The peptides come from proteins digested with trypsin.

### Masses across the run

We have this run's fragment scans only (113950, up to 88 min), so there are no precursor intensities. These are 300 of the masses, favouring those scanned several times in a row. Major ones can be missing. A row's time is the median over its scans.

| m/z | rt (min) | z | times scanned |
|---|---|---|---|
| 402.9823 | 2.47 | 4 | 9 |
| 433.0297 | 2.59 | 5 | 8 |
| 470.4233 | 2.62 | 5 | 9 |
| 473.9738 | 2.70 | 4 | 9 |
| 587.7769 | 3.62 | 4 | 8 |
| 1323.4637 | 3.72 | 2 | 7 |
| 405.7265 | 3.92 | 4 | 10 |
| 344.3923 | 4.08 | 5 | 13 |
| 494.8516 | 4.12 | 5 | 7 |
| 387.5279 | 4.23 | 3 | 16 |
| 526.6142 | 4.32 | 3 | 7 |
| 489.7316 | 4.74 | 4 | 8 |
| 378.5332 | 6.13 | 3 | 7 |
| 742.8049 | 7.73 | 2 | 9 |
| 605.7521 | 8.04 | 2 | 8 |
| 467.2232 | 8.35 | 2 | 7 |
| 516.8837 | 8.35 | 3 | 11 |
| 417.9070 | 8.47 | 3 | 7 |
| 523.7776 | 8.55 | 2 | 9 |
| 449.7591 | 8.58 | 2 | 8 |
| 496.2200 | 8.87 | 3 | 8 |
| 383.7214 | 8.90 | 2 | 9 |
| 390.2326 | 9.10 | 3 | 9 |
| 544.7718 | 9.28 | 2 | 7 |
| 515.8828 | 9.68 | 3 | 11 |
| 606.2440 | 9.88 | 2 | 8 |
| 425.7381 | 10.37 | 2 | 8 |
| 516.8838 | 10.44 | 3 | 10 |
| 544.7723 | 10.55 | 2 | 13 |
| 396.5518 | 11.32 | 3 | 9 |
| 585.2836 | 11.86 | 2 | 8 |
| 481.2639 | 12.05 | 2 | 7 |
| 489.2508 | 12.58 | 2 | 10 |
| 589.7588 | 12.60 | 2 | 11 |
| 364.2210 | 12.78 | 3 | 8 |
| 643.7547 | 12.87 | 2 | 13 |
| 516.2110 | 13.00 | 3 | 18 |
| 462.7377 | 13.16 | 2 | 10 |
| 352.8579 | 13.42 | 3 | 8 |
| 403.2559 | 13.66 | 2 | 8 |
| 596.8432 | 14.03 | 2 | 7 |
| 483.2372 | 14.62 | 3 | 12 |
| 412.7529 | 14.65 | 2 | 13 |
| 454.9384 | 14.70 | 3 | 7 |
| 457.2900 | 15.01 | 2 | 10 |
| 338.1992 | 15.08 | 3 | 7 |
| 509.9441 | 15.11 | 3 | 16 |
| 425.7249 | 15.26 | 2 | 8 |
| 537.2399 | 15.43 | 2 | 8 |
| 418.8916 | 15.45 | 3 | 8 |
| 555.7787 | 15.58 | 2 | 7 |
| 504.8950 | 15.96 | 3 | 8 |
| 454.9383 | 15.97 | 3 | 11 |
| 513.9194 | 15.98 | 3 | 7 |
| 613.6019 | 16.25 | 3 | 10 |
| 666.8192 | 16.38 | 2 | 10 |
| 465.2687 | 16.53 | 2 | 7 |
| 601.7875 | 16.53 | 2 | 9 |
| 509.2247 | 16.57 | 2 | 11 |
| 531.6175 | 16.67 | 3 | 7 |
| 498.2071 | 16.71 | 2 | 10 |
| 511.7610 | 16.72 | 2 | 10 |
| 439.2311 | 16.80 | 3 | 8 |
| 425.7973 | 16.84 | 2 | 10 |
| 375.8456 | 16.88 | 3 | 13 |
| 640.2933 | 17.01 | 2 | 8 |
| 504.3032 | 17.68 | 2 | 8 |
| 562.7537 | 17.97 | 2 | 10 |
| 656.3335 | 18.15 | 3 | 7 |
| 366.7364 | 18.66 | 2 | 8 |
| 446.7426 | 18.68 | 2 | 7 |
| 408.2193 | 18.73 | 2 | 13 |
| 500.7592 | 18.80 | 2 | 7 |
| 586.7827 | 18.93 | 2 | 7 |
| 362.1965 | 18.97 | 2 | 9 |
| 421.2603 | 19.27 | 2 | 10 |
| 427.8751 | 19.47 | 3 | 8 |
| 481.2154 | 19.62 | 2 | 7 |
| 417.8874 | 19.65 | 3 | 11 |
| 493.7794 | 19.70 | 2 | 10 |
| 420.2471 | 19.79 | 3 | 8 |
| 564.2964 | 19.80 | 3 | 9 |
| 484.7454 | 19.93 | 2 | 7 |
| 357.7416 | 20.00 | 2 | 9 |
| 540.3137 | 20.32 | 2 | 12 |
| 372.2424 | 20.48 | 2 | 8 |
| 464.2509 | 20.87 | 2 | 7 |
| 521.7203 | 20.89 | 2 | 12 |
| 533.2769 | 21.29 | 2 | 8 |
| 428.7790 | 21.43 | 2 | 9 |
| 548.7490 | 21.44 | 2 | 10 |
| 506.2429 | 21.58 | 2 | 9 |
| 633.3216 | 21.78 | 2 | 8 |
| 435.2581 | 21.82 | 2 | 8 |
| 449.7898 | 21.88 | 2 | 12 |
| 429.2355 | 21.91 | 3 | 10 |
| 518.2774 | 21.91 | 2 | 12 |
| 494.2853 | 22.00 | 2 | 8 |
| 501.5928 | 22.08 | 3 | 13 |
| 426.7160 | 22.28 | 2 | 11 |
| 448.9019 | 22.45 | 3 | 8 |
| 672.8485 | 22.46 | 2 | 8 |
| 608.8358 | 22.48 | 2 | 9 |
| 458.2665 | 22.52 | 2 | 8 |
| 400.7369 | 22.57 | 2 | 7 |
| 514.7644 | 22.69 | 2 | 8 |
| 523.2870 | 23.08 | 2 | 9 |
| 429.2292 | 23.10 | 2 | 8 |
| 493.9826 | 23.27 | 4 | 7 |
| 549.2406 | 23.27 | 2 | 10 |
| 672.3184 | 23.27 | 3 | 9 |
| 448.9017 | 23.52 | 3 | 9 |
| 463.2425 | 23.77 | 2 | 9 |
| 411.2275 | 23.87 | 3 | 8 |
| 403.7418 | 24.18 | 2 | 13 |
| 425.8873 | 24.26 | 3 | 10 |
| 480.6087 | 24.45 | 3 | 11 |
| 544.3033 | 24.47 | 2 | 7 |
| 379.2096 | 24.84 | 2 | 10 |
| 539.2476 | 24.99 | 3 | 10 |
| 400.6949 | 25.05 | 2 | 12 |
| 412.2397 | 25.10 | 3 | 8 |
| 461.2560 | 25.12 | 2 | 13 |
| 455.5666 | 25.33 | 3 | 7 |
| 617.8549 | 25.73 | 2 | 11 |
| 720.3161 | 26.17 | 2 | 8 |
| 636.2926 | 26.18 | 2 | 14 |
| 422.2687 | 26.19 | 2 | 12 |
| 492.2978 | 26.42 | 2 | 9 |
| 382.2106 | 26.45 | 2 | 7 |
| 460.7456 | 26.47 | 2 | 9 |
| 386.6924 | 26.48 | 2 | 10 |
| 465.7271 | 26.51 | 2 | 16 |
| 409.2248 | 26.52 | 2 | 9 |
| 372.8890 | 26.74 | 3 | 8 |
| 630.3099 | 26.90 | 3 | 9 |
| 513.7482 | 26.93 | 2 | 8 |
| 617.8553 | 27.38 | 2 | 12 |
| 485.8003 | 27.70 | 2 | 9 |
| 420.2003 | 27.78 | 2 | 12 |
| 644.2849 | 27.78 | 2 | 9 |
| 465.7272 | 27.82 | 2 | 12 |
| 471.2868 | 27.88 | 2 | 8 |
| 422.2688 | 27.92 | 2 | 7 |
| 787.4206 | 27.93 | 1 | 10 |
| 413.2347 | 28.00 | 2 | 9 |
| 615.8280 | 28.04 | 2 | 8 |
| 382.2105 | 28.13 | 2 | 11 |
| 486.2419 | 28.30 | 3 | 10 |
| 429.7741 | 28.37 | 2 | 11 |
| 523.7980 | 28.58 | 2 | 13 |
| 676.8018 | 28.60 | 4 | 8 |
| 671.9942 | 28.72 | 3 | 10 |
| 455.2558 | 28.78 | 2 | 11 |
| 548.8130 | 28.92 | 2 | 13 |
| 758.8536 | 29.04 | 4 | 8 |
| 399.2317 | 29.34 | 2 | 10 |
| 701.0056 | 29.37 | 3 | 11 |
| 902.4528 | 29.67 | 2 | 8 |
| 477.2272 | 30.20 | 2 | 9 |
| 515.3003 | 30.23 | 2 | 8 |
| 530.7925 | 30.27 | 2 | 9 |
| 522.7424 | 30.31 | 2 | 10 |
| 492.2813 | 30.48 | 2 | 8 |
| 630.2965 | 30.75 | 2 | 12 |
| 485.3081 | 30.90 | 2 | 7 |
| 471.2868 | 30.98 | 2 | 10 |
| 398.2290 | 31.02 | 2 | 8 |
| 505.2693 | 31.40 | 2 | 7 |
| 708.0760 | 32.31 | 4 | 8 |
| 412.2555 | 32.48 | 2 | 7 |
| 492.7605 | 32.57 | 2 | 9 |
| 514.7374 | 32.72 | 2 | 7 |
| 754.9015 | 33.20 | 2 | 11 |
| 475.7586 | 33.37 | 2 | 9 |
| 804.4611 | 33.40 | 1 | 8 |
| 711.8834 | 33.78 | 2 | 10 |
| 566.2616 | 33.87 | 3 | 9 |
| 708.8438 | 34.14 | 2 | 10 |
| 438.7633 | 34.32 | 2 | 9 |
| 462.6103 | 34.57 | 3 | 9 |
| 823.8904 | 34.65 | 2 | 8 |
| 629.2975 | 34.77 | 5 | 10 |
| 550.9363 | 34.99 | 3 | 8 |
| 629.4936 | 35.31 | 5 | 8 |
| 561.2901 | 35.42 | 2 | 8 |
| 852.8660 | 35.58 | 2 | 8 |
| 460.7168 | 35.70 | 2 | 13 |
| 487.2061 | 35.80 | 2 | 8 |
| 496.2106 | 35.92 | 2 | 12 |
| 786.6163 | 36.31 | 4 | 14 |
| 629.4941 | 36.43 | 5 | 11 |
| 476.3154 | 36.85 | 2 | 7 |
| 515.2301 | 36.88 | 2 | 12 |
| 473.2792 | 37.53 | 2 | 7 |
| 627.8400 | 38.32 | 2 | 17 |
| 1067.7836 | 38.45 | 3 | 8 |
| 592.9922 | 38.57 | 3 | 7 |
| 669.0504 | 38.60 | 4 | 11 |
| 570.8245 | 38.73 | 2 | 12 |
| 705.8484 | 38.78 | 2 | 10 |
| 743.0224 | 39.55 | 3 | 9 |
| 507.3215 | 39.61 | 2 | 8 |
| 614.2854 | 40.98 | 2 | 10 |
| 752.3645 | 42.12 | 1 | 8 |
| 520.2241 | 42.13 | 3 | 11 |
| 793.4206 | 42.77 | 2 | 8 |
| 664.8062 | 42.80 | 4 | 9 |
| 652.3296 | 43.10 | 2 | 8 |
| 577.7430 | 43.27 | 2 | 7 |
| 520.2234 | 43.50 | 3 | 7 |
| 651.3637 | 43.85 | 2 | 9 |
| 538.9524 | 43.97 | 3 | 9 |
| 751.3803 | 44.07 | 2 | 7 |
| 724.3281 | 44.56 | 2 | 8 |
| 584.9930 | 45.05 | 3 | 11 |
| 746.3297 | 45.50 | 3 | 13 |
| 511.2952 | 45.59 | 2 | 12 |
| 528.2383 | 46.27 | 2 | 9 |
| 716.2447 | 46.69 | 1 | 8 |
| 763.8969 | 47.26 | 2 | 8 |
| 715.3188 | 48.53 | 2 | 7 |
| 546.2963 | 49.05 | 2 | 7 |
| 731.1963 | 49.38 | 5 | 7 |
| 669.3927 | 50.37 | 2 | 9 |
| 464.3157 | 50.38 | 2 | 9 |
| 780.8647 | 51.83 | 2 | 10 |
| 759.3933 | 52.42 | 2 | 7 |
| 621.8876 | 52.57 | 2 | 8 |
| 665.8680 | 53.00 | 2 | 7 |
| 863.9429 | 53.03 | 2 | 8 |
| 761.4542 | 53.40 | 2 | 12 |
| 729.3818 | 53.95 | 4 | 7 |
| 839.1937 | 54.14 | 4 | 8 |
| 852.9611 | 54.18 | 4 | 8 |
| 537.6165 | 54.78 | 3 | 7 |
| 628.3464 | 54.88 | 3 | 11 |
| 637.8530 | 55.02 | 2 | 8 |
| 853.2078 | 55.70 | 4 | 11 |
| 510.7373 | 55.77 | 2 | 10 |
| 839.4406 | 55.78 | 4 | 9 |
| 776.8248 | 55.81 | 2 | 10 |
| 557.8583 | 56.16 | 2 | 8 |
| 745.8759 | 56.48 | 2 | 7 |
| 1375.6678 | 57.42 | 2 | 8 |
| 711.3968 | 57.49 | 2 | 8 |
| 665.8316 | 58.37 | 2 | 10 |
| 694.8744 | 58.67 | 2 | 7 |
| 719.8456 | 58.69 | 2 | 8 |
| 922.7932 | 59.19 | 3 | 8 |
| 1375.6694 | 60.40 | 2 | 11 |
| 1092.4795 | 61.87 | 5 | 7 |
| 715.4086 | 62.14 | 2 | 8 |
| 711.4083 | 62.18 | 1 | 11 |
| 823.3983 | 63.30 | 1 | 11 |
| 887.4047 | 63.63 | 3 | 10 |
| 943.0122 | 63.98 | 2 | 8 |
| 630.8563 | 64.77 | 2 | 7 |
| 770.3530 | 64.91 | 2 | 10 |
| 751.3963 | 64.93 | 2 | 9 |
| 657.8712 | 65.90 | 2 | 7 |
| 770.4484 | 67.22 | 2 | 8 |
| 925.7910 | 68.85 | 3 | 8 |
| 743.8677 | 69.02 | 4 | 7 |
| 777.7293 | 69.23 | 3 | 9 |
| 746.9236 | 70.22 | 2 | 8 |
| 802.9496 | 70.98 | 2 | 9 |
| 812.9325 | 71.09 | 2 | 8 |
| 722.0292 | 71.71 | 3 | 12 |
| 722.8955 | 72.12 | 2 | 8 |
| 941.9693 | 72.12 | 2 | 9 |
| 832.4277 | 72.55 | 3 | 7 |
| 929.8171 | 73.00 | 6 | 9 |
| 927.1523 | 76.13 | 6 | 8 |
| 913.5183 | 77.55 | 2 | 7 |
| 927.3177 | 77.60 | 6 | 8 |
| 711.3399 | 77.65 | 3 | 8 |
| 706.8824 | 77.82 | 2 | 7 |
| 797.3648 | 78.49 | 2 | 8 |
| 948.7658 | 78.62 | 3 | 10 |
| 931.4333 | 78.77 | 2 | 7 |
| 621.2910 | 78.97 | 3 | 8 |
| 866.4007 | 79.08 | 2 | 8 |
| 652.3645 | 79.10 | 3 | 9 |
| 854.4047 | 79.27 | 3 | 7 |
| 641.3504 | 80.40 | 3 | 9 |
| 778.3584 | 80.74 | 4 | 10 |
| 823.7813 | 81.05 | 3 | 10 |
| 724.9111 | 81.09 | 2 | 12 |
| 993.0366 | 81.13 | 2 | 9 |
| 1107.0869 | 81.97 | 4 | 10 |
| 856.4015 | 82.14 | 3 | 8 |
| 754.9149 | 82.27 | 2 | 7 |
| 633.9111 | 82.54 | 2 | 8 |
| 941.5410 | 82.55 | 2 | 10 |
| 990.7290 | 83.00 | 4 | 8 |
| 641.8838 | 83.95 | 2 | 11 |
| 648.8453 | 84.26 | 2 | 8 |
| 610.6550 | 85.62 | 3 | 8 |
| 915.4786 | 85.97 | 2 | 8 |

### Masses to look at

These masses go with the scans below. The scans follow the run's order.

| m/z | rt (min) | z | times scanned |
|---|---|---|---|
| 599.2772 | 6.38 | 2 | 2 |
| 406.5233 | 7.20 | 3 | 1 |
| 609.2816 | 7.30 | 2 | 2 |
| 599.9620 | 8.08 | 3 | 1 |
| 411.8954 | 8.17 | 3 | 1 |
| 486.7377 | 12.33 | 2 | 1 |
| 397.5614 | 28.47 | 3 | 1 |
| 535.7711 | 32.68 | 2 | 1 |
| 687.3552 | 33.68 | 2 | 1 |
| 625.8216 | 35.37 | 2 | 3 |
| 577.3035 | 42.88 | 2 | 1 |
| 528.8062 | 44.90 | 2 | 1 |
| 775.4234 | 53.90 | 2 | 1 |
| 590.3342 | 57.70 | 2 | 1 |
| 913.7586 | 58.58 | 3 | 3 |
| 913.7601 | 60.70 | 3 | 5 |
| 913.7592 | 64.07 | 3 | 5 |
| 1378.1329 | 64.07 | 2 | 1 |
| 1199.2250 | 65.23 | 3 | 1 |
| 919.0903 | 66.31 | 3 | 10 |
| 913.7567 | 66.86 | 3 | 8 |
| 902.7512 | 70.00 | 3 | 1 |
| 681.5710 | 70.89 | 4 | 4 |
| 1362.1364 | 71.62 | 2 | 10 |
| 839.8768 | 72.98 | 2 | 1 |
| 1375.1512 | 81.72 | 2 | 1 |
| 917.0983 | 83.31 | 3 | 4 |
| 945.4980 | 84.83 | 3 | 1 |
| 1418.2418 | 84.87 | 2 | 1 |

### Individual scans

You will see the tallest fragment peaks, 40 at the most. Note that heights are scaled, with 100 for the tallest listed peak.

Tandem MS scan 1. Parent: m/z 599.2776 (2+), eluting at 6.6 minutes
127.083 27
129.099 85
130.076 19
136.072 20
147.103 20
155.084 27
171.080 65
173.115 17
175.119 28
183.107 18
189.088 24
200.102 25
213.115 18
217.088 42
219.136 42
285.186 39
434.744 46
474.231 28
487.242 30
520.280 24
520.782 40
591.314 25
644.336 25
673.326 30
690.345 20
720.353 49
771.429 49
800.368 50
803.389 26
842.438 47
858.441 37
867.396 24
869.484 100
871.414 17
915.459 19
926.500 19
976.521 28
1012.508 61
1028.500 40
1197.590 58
Peaks accounted for: 175.119 y1, 591.314 y5, 720.353 y6, 867.396 y7, 803.389 y7-CH4SO, 189.088 a2
Suggested sequence: SELM[Oxidation]ETSEVR as its M+1 isotope (more likely than not, 80%)

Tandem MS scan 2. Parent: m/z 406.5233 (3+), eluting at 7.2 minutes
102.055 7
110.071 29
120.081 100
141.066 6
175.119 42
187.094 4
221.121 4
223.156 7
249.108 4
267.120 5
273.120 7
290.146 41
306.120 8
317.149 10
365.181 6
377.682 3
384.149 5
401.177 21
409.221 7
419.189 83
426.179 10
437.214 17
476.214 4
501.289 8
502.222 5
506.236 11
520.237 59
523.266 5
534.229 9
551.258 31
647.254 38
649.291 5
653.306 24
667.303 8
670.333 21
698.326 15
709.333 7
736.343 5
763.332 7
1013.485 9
Peaks accounted for: 175.119 y1, 290.146 y2, 419.189 y3, 520.237 y4, 667.303 y5, 437.214 b4, 551.258 b5, 698.326 b6, 273.120 y2-NH3, 401.177 y3-H2O, 502.222 y4-H2O, 649.291 y5-H2O, 763.332 y6-H2O, 1013.485 y8-H2O, 306.120 b3-H2O, 534.229 b5-NH3, 409.221 a4, 523.266 a5, 670.333 a6, 102.055 immonium E, 110.071 immonium H, 120.081 immonium F
Suggested sequence: GEHINFTEDR (almost certain, 99%)

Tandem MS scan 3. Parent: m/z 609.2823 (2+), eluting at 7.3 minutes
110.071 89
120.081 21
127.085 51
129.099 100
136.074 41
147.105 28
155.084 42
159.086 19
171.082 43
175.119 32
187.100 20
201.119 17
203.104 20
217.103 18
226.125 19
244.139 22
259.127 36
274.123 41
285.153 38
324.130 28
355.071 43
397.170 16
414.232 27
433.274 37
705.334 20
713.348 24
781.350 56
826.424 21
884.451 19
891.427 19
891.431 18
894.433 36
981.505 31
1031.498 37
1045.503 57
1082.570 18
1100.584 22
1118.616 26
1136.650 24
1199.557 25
Peaks accounted for: 175.119 y1, 781.350 y6, 894.433 y7, 1031.498 y8, 324.130 b3, 110.071 immonium H, 120.081 immonium F
Suggested sequence: GEHINFTEDR (highly likely, 90%)

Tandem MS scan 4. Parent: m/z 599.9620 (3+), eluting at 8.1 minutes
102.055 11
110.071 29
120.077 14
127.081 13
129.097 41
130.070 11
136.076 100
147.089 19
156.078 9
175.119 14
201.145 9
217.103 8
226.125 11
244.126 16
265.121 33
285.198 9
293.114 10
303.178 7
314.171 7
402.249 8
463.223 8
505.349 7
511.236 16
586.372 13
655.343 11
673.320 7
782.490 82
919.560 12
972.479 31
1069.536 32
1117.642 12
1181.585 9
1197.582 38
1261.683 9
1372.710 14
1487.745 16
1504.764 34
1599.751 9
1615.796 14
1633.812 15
Peaks accounted for: 175.119 y1, 303.178 y3, 402.249 y4, 586.372 y6, 782.490 y8, 919.560 y9, 1261.683 y12, 1504.764 y14, 1633.812 y15, 293.114 b2, 1372.710 y13-NH3, 1487.745 y14-NH3, 1615.796 y15-H2O, 265.121 a2, 102.055 immonium E, 110.071 immonium H, 136.076 immonium Y
Suggested sequence: YEDQNNNHPVAIVGAR as its M+1 isotope (almost certain, 99%)

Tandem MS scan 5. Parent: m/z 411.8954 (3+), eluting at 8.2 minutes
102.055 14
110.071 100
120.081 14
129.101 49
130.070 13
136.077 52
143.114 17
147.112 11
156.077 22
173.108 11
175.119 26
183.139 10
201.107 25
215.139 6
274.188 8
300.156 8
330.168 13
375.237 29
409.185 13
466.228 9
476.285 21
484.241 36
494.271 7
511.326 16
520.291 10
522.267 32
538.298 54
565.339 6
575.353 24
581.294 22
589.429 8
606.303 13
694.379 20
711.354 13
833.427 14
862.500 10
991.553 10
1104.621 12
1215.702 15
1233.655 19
Peaks accounted for: 175.119 y1, 274.188 y2, 375.237 y3, 538.298 y4, 484.241 b4, 581.294 b5, 694.379 b6, 520.291 y4-H2O, 466.228 b4-H2O, 102.055 immonium E, 136.077 immonium Y
Suggested sequence: KPEEPLYTVR as its M+2 isotope (almost certain, 99%)

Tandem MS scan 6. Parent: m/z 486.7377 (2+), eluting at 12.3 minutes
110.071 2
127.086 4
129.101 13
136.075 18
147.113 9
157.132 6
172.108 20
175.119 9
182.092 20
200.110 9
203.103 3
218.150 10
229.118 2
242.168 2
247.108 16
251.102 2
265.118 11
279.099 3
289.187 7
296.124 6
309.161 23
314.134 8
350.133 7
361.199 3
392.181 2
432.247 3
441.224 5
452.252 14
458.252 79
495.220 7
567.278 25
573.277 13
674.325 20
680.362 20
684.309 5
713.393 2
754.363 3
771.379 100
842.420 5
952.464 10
Peaks accounted for: 147.113 y1, 218.150 y2, 289.187 y3, 452.252 y4, 567.278 y5, 680.362 y6, 129.101 y1-H2O, 265.118 a2, 350.133 internal-DYA, 392.181 internal-YLD, 136.075 immonium Y
Suggested sequence: EYLDYAAK (almost certain, 99%)

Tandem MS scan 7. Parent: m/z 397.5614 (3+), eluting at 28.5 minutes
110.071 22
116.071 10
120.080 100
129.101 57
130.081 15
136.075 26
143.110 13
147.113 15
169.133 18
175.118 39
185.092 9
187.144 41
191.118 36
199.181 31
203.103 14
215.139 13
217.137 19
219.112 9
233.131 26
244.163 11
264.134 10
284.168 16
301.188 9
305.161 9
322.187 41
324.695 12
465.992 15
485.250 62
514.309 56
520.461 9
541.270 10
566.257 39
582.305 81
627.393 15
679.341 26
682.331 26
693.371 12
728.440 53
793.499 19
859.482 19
Peaks accounted for: 175.118 y1, 514.309 y4, 627.393 y5, 728.440 y6, 859.482 y7, 219.112 b2, 191.118 a2, 120.080 immonium F
Suggested sequence: AFLMTLPNKR (almost certain, 99%)

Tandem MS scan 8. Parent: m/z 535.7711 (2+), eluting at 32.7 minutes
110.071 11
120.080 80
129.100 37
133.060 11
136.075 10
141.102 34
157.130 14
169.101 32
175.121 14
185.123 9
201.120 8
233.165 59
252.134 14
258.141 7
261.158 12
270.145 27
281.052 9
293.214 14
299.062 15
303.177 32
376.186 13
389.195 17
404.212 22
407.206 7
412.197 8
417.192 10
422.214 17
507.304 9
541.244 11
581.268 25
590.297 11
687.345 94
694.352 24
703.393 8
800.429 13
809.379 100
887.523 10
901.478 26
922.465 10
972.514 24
Peaks accounted for: 175.121 y1, 303.177 y3, 581.268 y5, 694.352 y6, 809.379 y7, 922.465 y8, 261.158 b2, 376.186 b3, 233.165 a2, 120.080 immonium F, 136.075 immonium Y
Suggested sequence: FIDIYDGAR as its M+1 isotope (almost certain, 99%)

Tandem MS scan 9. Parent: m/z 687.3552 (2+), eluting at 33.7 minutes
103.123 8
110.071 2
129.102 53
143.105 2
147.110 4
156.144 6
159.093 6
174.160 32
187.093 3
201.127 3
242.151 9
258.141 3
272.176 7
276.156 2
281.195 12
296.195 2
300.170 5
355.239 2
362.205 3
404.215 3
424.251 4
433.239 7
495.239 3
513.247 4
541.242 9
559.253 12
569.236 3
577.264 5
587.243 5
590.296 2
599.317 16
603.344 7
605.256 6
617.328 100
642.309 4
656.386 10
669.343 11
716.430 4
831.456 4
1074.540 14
Peaks accounted for: 147.110 y1, 362.205 y4, 433.239 y5, 603.344 y7, 716.430 y8, 831.456 y9, 1074.540 y11, 300.170 b2, 129.102 y1-H2O, 258.141 y6-NH3^2, 272.176 a2, 159.093 immonium W
Suggested sequence: LWDQDIAVAGTGK (almost certain, 99%)

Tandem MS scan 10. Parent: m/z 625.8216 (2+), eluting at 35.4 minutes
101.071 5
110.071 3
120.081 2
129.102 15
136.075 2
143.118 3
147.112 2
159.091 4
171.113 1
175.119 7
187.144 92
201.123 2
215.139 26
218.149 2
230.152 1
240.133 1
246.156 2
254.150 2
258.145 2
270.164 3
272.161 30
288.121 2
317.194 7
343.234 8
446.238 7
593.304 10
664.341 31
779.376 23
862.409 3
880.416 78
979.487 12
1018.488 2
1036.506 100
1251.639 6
Peaks accounted for: 175.119 y1, 246.156 y2, 317.194 y3, 446.238 y4, 593.304 y5, 664.341 y6, 779.376 y7, 880.416 y8, 979.487 y9, 1036.506 y10, 215.139 b2, 272.161 b3, 862.409 y8-H2O, 1018.488 y10-H2O, 254.150 b3-H2O, 187.144 a2, 143.118 internal-LG-CO, 171.113 internal-LG, 201.123 internal-VT, 240.133 internal-GVT-H2O, 258.145 internal-GVT, 288.121 internal-TDA, 120.081 immonium F
Suggested sequence: TLGVTDAFEAAR (almost certain, 99%)

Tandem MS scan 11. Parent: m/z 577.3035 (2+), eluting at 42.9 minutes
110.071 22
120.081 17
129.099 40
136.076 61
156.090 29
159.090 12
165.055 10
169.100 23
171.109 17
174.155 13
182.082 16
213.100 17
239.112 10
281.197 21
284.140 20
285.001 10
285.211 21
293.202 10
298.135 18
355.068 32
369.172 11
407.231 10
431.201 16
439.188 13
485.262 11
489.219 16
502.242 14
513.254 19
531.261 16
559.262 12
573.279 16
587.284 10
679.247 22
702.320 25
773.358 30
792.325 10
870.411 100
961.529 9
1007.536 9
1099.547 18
Peaks accounted for: 213.100 y2, 284.140 y3, 431.201 y4, 502.242 y5, 573.279 y6, 702.320 y7, 773.358 y8, 870.411 y9, 587.284 internal-PAEAAF, 110.071 immonium H, 120.081 immonium F
Suggested sequence: GLIPAEAAFAGH (almost certain, 99%)

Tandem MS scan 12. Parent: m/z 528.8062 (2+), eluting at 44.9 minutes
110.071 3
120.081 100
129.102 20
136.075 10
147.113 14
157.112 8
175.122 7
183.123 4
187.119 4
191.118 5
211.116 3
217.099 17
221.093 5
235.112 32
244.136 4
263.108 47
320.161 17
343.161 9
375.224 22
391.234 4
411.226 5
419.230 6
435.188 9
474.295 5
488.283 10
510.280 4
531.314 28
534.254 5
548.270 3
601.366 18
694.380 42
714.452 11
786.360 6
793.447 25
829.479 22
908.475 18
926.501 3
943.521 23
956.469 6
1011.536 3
Peaks accounted for: 488.283 y4, 601.366 y5, 714.452 y6, 829.479 y7, 943.521 y8, 343.161 b3, 926.501 y8-NH3
Suggested sequence: INDLLEAIR (almost certain, 99%)

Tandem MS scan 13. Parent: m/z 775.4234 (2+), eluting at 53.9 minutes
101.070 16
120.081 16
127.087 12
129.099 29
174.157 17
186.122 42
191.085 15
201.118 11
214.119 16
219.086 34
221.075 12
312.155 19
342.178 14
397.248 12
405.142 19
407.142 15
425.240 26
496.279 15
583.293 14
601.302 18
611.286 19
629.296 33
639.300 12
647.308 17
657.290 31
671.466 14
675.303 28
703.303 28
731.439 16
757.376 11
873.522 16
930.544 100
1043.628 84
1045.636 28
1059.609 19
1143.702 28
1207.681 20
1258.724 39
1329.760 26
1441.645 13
Peaks accounted for: 731.439 y7, 1059.609 y10, 214.119 b2, 342.178 b3, 186.122 a2, 101.070 immonium Q, 120.081 immonium F
Suggested sequence: NVQFSLQAAEILSK as its M+2 isotope (about even, 50%)

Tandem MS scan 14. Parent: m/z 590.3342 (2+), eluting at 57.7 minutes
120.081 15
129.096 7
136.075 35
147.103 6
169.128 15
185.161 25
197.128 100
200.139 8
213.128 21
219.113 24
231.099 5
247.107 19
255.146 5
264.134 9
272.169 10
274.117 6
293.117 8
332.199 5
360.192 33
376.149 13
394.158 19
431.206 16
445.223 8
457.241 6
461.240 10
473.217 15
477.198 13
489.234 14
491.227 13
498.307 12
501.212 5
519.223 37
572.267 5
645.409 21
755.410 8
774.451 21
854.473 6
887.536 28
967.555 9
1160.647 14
Peaks accounted for: 272.169 y2, 645.409 y5, 774.451 y6, 887.536 y7, 255.146 y2-NH3, 274.117 b2-H2O, 264.134 a2, 120.081 immonium F, 136.075 immonium Y
Suggested sequence: QYLEFLLPR as its M+1 isotope (almost certain, 99%)

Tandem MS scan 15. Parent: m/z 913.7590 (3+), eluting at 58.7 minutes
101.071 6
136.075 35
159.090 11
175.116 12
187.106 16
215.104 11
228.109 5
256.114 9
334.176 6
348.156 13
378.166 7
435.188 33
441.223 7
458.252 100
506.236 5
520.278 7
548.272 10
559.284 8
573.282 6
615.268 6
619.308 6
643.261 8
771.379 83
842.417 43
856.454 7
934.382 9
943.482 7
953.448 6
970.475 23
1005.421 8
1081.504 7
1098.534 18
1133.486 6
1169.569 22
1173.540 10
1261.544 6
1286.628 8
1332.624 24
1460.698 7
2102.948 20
Peaks accounted for: 458.252 y3, 573.282 y4, 771.379 y6, 842.417 y7, 970.475 y8, 1098.534 y9, 1169.569 y10, 1332.624 y11, 1460.698 y12, 215.104 b2, 378.166 b3, 435.188 b4, 548.272 b5, 619.308 b6, 441.223 y3-NH3, 953.448 y8-NH3, 1081.504 y9-NH3, 2102.948 y17-H2O, 187.106 a2, 520.278 a5, 334.176 internal-YGI, 101.071 immonium Q, 136.075 immonium Y, 159.090 immonium W
Suggested sequence: DVYGIAW[Oxidation]ASNWQYAQQAPTDPWR (less likely, 35%) / DVYGIAWASNW[Oxidation]QYAQQAPTDPWR (less likely, 35%)
The site of the modification is ambiguous.

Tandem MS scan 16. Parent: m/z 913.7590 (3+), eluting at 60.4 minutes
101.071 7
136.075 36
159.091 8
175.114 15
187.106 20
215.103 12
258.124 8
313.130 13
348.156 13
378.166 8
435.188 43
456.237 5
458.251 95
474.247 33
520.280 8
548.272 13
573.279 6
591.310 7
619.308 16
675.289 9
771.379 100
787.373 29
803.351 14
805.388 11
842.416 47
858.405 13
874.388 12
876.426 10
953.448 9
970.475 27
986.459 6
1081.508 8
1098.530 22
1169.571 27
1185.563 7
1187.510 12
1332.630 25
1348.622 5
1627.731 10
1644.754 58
Peaks accounted for: none made
Suggested sequence: no confident match

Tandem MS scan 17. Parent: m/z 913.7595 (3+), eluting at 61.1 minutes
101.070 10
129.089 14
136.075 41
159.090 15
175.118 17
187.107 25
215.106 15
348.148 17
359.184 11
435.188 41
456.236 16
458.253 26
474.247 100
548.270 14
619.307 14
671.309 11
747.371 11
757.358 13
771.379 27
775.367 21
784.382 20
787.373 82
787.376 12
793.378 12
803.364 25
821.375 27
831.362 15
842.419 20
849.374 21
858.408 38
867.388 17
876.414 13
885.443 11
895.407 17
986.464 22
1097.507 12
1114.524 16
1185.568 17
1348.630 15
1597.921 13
Peaks accounted for: 175.118 y1, 474.247 y3, 787.373 y6, 858.408 y7, 986.464 y8, 1114.524 y9, 1185.568 y10, 1348.630 y11, 215.106 b2, 435.188 b4, 548.270 b5, 619.307 b6, 876.414 b8, 456.236 y3-H2O, 1097.507 y9-NH3, 787.376 b7-H2O, 187.107 a2, 101.070 immonium Q, 136.075 immonium Y, 159.090 immonium W
Suggested sequence: DVYGIAWASNWQYAQQAPTDP[Oxidation]WR (about even, 45%) / DVYGIAWASNWQYAQQAPTDPW[Oxidation]R (less likely, 20%) / DVYGIAWASNWQYAQQAP[Oxidation]TDPWR (less likely, 5%)
The site of the modification is ambiguous.

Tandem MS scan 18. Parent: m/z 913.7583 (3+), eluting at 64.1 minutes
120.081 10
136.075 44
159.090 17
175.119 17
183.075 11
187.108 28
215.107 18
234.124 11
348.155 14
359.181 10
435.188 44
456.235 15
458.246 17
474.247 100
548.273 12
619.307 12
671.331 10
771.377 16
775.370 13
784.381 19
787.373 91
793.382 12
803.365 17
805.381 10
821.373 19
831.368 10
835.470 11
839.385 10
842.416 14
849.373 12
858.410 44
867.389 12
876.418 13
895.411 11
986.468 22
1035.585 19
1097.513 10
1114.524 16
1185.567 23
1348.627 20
Peaks accounted for: none made
Suggested sequence: unassigned

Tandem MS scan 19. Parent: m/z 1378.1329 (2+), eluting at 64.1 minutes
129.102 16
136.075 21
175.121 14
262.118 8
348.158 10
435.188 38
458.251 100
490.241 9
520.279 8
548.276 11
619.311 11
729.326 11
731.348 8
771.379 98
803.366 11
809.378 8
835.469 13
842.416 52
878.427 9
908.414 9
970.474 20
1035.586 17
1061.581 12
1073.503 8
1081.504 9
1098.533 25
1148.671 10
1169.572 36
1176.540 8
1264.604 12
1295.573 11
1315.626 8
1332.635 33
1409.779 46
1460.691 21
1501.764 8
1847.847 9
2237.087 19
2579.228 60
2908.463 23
Peaks accounted for: 175.121 y1, 458.251 y3, 771.379 y6, 842.416 y7, 970.474 y8, 1098.533 y9, 1169.572 y10, 1332.635 y11, 1460.691 y12, 1847.847 y15, 435.188 b4, 548.276 b5, 619.311 b6, 908.414 b8, 1295.573 b11, 1081.504 y9-NH3, 520.279 a5, 136.075 immonium Y
Suggested sequence: DVYGIAW[Dioxidation]ASNWQYAQQAPTDPWR (highly likely, 85%)

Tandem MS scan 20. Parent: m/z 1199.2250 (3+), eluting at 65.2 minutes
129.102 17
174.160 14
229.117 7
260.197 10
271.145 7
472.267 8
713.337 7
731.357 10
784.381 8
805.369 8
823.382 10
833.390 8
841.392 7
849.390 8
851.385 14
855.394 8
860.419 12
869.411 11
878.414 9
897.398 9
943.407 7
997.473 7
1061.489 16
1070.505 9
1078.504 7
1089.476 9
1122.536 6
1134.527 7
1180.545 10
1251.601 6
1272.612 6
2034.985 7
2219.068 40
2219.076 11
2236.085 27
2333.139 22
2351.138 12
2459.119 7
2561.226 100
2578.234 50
Peaks accounted for: none made
Suggested sequence: unidentified

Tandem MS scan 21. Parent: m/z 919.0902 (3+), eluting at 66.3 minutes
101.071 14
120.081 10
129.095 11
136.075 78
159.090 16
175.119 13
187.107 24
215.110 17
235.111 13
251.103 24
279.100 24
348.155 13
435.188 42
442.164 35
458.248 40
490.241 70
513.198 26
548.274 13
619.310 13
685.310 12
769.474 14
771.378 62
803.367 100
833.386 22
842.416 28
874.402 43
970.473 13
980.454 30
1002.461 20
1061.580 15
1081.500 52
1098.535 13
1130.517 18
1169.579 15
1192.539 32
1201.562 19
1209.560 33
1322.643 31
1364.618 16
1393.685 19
Same neutral mass as scan 19, in a different charge state, but 2 min later. A modification may sit on another residue here, which would move the fragments between the two sites. Recurring here: that scan's b4, b5, b6 and y1.
Peaks accounted for: 175.119 y1, 490.241 y3, 803.367 y6, 874.402 y7, 1002.461 y8, 1130.517 y9, 1201.562 y10, 1364.618 y11, 435.188 b4, 548.274 b5, 619.310 b6, 187.107 a2, 101.071 immonium Q, 136.075 immonium Y, 159.090 immonium W
Suggested sequence: DVYGIAWASNWQYAQQAPTDPW[Dioxidation]R (more likely than not, 75%)

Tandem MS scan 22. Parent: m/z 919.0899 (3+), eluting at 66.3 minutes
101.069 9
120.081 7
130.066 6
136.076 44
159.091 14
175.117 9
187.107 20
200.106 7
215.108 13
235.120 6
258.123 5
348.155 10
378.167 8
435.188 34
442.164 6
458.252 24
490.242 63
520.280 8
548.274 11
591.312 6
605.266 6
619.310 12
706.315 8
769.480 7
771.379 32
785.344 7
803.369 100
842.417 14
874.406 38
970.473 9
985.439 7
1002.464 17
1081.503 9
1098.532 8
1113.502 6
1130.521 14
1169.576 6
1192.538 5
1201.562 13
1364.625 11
Same neutral mass as scan 19, at another charge, but 2 min later. A modification may sit on another residue here, which would move the fragments between the two sites. Shared peaks include scan 19's b4, b5, b6 and y1.
Peaks accounted for: 175.117 y1, 490.242 y3, 605.266 y4, 706.315 y5, 803.369 y6, 874.406 y7, 1002.464 y8, 1130.521 y9, 1201.562 y10, 1364.625 y11, 378.167 b3, 435.188 b4, 548.274 b5, 619.310 b6, 985.439 y8-NH3, 1113.502 y9-NH3, 187.107 a2, 520.280 a5, 591.312 a6, 258.123 internal-AW, 101.069 immonium Q, 136.076 immonium Y, 159.091 immonium W
Suggested sequence: DVYGIAWASNWQYAQQAPTDPW[Dioxidation]R (highly likely, 85%)

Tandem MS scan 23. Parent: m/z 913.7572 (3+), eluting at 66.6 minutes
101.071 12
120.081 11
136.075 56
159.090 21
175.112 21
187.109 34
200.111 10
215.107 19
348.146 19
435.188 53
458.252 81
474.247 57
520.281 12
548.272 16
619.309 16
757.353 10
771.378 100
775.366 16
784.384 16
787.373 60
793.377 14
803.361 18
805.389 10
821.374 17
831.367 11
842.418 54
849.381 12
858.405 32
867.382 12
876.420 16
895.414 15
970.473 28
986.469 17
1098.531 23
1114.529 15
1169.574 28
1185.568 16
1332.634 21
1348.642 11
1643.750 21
Peaks accounted for: none made
Suggested sequence: not identified

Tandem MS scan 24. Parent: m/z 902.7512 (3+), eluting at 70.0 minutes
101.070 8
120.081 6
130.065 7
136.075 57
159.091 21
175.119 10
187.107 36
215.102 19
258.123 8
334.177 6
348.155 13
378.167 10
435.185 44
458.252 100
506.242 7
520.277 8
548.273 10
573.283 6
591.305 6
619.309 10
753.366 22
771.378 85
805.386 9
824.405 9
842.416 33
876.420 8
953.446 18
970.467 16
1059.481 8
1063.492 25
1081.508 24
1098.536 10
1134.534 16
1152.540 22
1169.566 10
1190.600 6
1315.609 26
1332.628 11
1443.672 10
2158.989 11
Peaks accounted for: none made
Suggested sequence: unassigned

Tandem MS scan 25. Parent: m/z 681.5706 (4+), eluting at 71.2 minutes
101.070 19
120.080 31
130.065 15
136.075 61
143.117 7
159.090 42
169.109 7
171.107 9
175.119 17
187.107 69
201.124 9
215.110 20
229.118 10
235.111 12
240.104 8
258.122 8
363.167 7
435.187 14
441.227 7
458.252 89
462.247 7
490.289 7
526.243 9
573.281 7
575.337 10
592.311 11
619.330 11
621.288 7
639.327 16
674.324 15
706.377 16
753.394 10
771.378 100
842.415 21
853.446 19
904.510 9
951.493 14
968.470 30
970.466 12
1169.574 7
Against scan 22, the neutral mass is about 31.99 Da lighter. Recurring here: that scan's b4 and y1. Moved by the same mass: scan 22's y3 to 458.252, y4 to 573.281, y5 to 674.324, y6 to 771.378, y7 to 842.415.
Peaks accounted for: 175.119 y1, 458.252 y3, 573.281 y4, 674.324 y5, 771.378 y6, 842.415 y7, 970.466 y8, 1169.574 y10, 435.187 b4, 441.227 y3-NH3, 187.107 a2, 258.122 internal-AW, 363.167 internal-QYA, 101.070 immonium Q, 136.075 immonium Y, 159.090 immonium W
Suggested sequence: DVYGIAWASNWQYAQQAPTDPWR (highly likely, 90%)

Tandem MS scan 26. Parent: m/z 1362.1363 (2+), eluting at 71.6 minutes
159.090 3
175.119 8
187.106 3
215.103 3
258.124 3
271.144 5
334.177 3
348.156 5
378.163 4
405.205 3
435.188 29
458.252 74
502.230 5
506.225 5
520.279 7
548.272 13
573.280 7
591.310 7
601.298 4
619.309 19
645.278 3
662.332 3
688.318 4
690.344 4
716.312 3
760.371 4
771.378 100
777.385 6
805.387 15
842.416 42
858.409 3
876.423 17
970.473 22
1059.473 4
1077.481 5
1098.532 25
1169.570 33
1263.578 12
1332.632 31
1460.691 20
The same neutral mass as scan 25, at another charge and at about the same time. The peaks in common include scan 25's b4, y1, y3, y4, y6, y7, y8 and y10.
Peaks accounted for: 175.119 y1, 458.252 y3, 573.280 y4, 771.378 y6, 842.416 y7, 970.473 y8, 1098.532 y9, 1169.570 y10, 1332.632 y11, 1460.691 y12, 215.103 b2, 378.163 b3, 435.188 b4, 548.272 b5, 619.309 b6, 805.387 b7, 876.423 b8, 1263.578 b11, 601.298 b6-H2O, 858.409 b8-H2O, 187.106 a2, 520.279 a5, 591.310 a6, 258.124 internal-AW, 334.177 internal-YGI, 159.090 immonium W
Suggested sequence: DVYGIAWASNWQYAQQAPTDPWR (almost certain, 99%)

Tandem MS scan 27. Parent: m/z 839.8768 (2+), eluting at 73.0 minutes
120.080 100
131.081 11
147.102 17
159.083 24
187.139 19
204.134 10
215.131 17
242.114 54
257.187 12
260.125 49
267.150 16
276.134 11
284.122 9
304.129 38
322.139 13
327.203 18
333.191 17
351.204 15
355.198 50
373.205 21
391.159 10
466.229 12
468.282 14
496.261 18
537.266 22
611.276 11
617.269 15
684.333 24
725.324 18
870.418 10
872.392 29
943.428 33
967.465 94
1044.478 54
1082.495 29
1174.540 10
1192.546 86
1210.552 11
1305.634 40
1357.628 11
Peaks accounted for: 204.134 y2, 351.204 y3, 466.229 y4, 537.266 y5, 684.333 y6, 870.418 y7, 967.465 y8, 1082.495 y9, 1210.552 y10, 1357.628 y11, 322.139 b3, 333.191 y3-H2O, 1192.546 y10-H2O, 304.129 b3-H2O, 276.134 internal-FQ, 391.159 internal-FQD, 617.269 internal-PWFAD, 120.080 immonium F
Suggested sequence: SSFFQDPWFADFGK (almost certain, 99%)

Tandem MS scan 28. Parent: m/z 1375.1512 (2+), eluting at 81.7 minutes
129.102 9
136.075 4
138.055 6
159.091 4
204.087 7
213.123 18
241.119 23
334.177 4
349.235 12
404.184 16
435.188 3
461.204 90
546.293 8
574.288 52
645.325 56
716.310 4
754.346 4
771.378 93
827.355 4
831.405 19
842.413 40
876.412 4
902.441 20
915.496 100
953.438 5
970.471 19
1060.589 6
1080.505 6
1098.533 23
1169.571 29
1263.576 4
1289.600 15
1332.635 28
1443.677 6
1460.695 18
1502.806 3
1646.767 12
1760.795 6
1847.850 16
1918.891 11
Against scan 26, the neutral mass is about 26.03 Da heavier. The peaks in common include scan 26's y6, y7, y8, y9, y10, y11 and y12. Shifted by that mass: that scan's b3 to 404.184, b5 to 574.288, b6 to 645.325, b7 to 831.405, b8 to 902.441.
Peaks accounted for: 771.378 y6, 842.413 y7, 970.471 y8, 1098.533 y9, 1169.571 y10, 1332.635 y11, 1460.695 y12, 1646.767 y13, 1847.850 y15, 1918.891 y16, 241.119 b2, 404.184 b3, 461.204 b4, 574.288 b5, 645.325 b6, 831.405 b7, 902.441 b8, 1289.600 b11, 754.346 y6-NH3, 1443.677 y12-NH3, 213.123 a2, 546.293 a5, 334.177 internal-YGI, 136.075 immonium Y, 159.091 immonium W
Suggested sequence: [Delta:H(2)C(2)]-DVYGIAWASNWQYAQQAPTDPWR (highly likely, 90%)

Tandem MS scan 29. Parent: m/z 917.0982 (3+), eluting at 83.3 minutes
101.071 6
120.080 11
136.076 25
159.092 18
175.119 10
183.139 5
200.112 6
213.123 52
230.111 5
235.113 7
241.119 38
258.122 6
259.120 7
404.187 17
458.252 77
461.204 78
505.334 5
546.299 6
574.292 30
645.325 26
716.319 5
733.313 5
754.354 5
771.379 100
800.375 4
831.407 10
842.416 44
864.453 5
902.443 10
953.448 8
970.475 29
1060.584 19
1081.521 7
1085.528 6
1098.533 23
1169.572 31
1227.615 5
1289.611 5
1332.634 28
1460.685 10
Same neutral mass as scan 28, in a different charge state, but 2 min later. The peaks in common include scan 28's b8, y6, y7, y8, y9, y10, y11 and y12.
Peaks accounted for: 175.119 y1, 458.252 y3, 771.379 y6, 842.416 y7, 970.475 y8, 1098.533 y9, 1169.572 y10, 1332.634 y11, 1460.685 y12, 241.119 b2, 461.204 b4, 574.292 b5, 645.325 b6, 831.407 b7, 902.443 b8, 754.354 y6-NH3, 953.448 y8-NH3, 213.123 a2, 258.122 internal-AW, 101.071 immonium Q, 136.076 immonium Y, 159.092 immonium W
Suggested sequence: [Delta:H(2)C(2)]-DVYGIAWASNWQYAQQAPTDPWR (highly likely, 90%)

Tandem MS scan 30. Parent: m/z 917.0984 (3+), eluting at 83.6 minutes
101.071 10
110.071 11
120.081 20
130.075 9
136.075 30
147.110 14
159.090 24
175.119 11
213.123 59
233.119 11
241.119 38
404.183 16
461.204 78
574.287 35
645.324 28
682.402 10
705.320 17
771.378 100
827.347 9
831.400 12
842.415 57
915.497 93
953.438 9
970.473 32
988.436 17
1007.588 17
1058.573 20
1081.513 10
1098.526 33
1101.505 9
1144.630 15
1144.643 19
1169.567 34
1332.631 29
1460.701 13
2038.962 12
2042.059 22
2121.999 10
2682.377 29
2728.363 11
The same precursor as scan 29 and at about the same time. The peaks in common include that scan's y1, y6, y7, y8, y9, y10, y11 and y12.
Peaks accounted for: 175.119 y1, 771.378 y6, 842.415 y7, 970.473 y8, 1098.526 y9, 1169.567 y10, 1332.631 y11, 1460.701 y12, 241.119 b2, 404.183 b3, 461.204 b4, 574.287 b5, 645.324 b6, 831.400 b7, 953.438 y8-NH3, 1081.513 y9-NH3, 213.123 a2, 101.071 immonium Q, 136.075 immonium Y, 159.090 immonium W
Suggested sequence: [Delta:H(2)C(2)]-DVYGIAWASNWQYAQQAPTDPWR (highly likely, 90%)

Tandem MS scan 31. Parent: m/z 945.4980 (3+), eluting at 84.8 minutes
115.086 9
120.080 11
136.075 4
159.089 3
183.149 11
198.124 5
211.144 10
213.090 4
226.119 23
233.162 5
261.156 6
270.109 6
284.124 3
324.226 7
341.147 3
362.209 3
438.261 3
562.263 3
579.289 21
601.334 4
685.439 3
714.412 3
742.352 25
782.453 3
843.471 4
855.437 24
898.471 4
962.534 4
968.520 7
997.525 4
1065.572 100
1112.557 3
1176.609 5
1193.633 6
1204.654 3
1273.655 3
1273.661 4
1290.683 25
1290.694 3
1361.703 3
Peaks accounted for: 579.289 y5, 742.352 y6, 855.437 y7, 968.520 y8, 1065.572 y9, 1193.633 y10, 1290.683 y11, 261.156 b2, 362.209 b3, 962.534 b8, 1204.654 b10, 562.263 y5-NH3, 1176.609 y10-NH3, 1273.655 y11-NH3, 233.162 a2, 183.149 internal-PL-CO, 198.124 internal-PQ-CO, 211.144 internal-PL, 226.119 internal-PQ, 270.109 internal-GPD, 284.124 internal-EGP, 324.226 internal-PLL, 341.147 internal-GPDA, 601.334 internal-PLLNY, 120.080 immonium F, 136.075 immonium Y
Suggested sequence: LFTPLLNYLEGPDAPQPIIYPYGSR (almost certain, 99%)

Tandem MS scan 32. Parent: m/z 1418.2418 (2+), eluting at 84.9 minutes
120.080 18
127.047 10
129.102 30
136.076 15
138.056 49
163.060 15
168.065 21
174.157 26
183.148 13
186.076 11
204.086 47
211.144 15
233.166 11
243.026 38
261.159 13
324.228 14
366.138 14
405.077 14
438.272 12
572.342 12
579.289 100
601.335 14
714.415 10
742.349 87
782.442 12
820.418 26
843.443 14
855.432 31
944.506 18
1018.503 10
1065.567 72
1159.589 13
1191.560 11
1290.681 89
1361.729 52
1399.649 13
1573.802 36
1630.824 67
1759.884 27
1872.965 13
Peaks accounted for: 579.289 y5, 742.349 y6, 855.432 y7, 1065.567 y9, 1290.681 y11, 1361.729 y12, 1573.802 y14, 1630.824 y15, 1759.884 y16, 1872.965 y17, 1018.503 y18^2, 261.159 b2, 572.342 b5, 782.442 b7-NH3, 944.506 b8-H2O, 233.166 a2, 183.148 internal-PL-CO, 211.144 internal-PL, 324.228 internal-PLL, 438.272 internal-PLLN, 601.335 internal-PLLNY, 714.415 internal-PLLNYL, 120.080 immonium F, 136.076 immonium Y
Suggested sequence: LFTPLLNYLEGPDAPQPIIYPYGSR as its M+1 isotope (highly likely, 95%)

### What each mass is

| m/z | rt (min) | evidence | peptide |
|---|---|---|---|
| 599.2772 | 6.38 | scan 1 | SELM[Oxidation]ETSEVR as its M+1 isotope (uncertain) |
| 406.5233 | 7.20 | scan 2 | GEHINFTEDR |
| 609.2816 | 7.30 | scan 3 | GEHINFTEDR |
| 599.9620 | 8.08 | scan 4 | YEDQNNNHPVAIVGAR as its M+1 isotope |
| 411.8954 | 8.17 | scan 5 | KPEEPLYTVR as its M+2 isotope |
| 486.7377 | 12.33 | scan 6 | EYLDYAAK |
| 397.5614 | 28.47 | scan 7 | AFLMTLPNKR |
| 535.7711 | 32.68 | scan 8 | FIDIYDGAR as its M+1 isotope |
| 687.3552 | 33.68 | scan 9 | LWDQDIAVAGTGK |
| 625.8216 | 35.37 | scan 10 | TLGVTDAFEAAR |
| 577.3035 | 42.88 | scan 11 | GLIPAEAAFAGH |
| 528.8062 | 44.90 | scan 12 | INDLLEAIR |
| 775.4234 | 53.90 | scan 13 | NVQFSLQAAEILSK as its M+2 isotope (only a guess) |
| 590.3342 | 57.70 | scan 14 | QYLEFLLPR as its M+1 isotope |
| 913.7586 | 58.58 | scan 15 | DVYGIAW[Oxidation]ASNWQYAQQAPTDPWR (only a guess) |
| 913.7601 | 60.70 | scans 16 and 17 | DVYGIAWASNWQYAQQAPTDP[Oxidation]WR (only a guess) |
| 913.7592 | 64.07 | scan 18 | no label |
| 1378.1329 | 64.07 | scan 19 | DVYGIAW[Dioxidation]ASNWQYAQQAPTDPWR |
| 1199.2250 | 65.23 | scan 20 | no label |
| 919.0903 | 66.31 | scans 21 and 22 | DVYGIAWASNWQYAQQAPTDPW[Dioxidation]R |
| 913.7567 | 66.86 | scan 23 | no label |
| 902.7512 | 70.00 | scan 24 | no label |
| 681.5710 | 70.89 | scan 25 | DVYGIAWASNWQYAQQAPTDPWR |
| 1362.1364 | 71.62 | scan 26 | DVYGIAWASNWQYAQQAPTDPWR |
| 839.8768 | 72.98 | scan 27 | SSFFQDPWFADFGK |
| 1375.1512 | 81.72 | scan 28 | [Delta:H(2)C(2)]-DVYGIAWASNWQYAQQAPTDPWR |
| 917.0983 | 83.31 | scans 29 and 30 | [Delta:H(2)C(2)]-DVYGIAWASNWQYAQQAPTDPWR |
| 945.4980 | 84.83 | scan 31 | LFTPLLNYLEGPDAPQPIIYPYGSR |
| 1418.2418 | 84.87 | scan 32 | LFTPLLNYLEGPDAPQPIIYPYGSR as its M+1 isotope |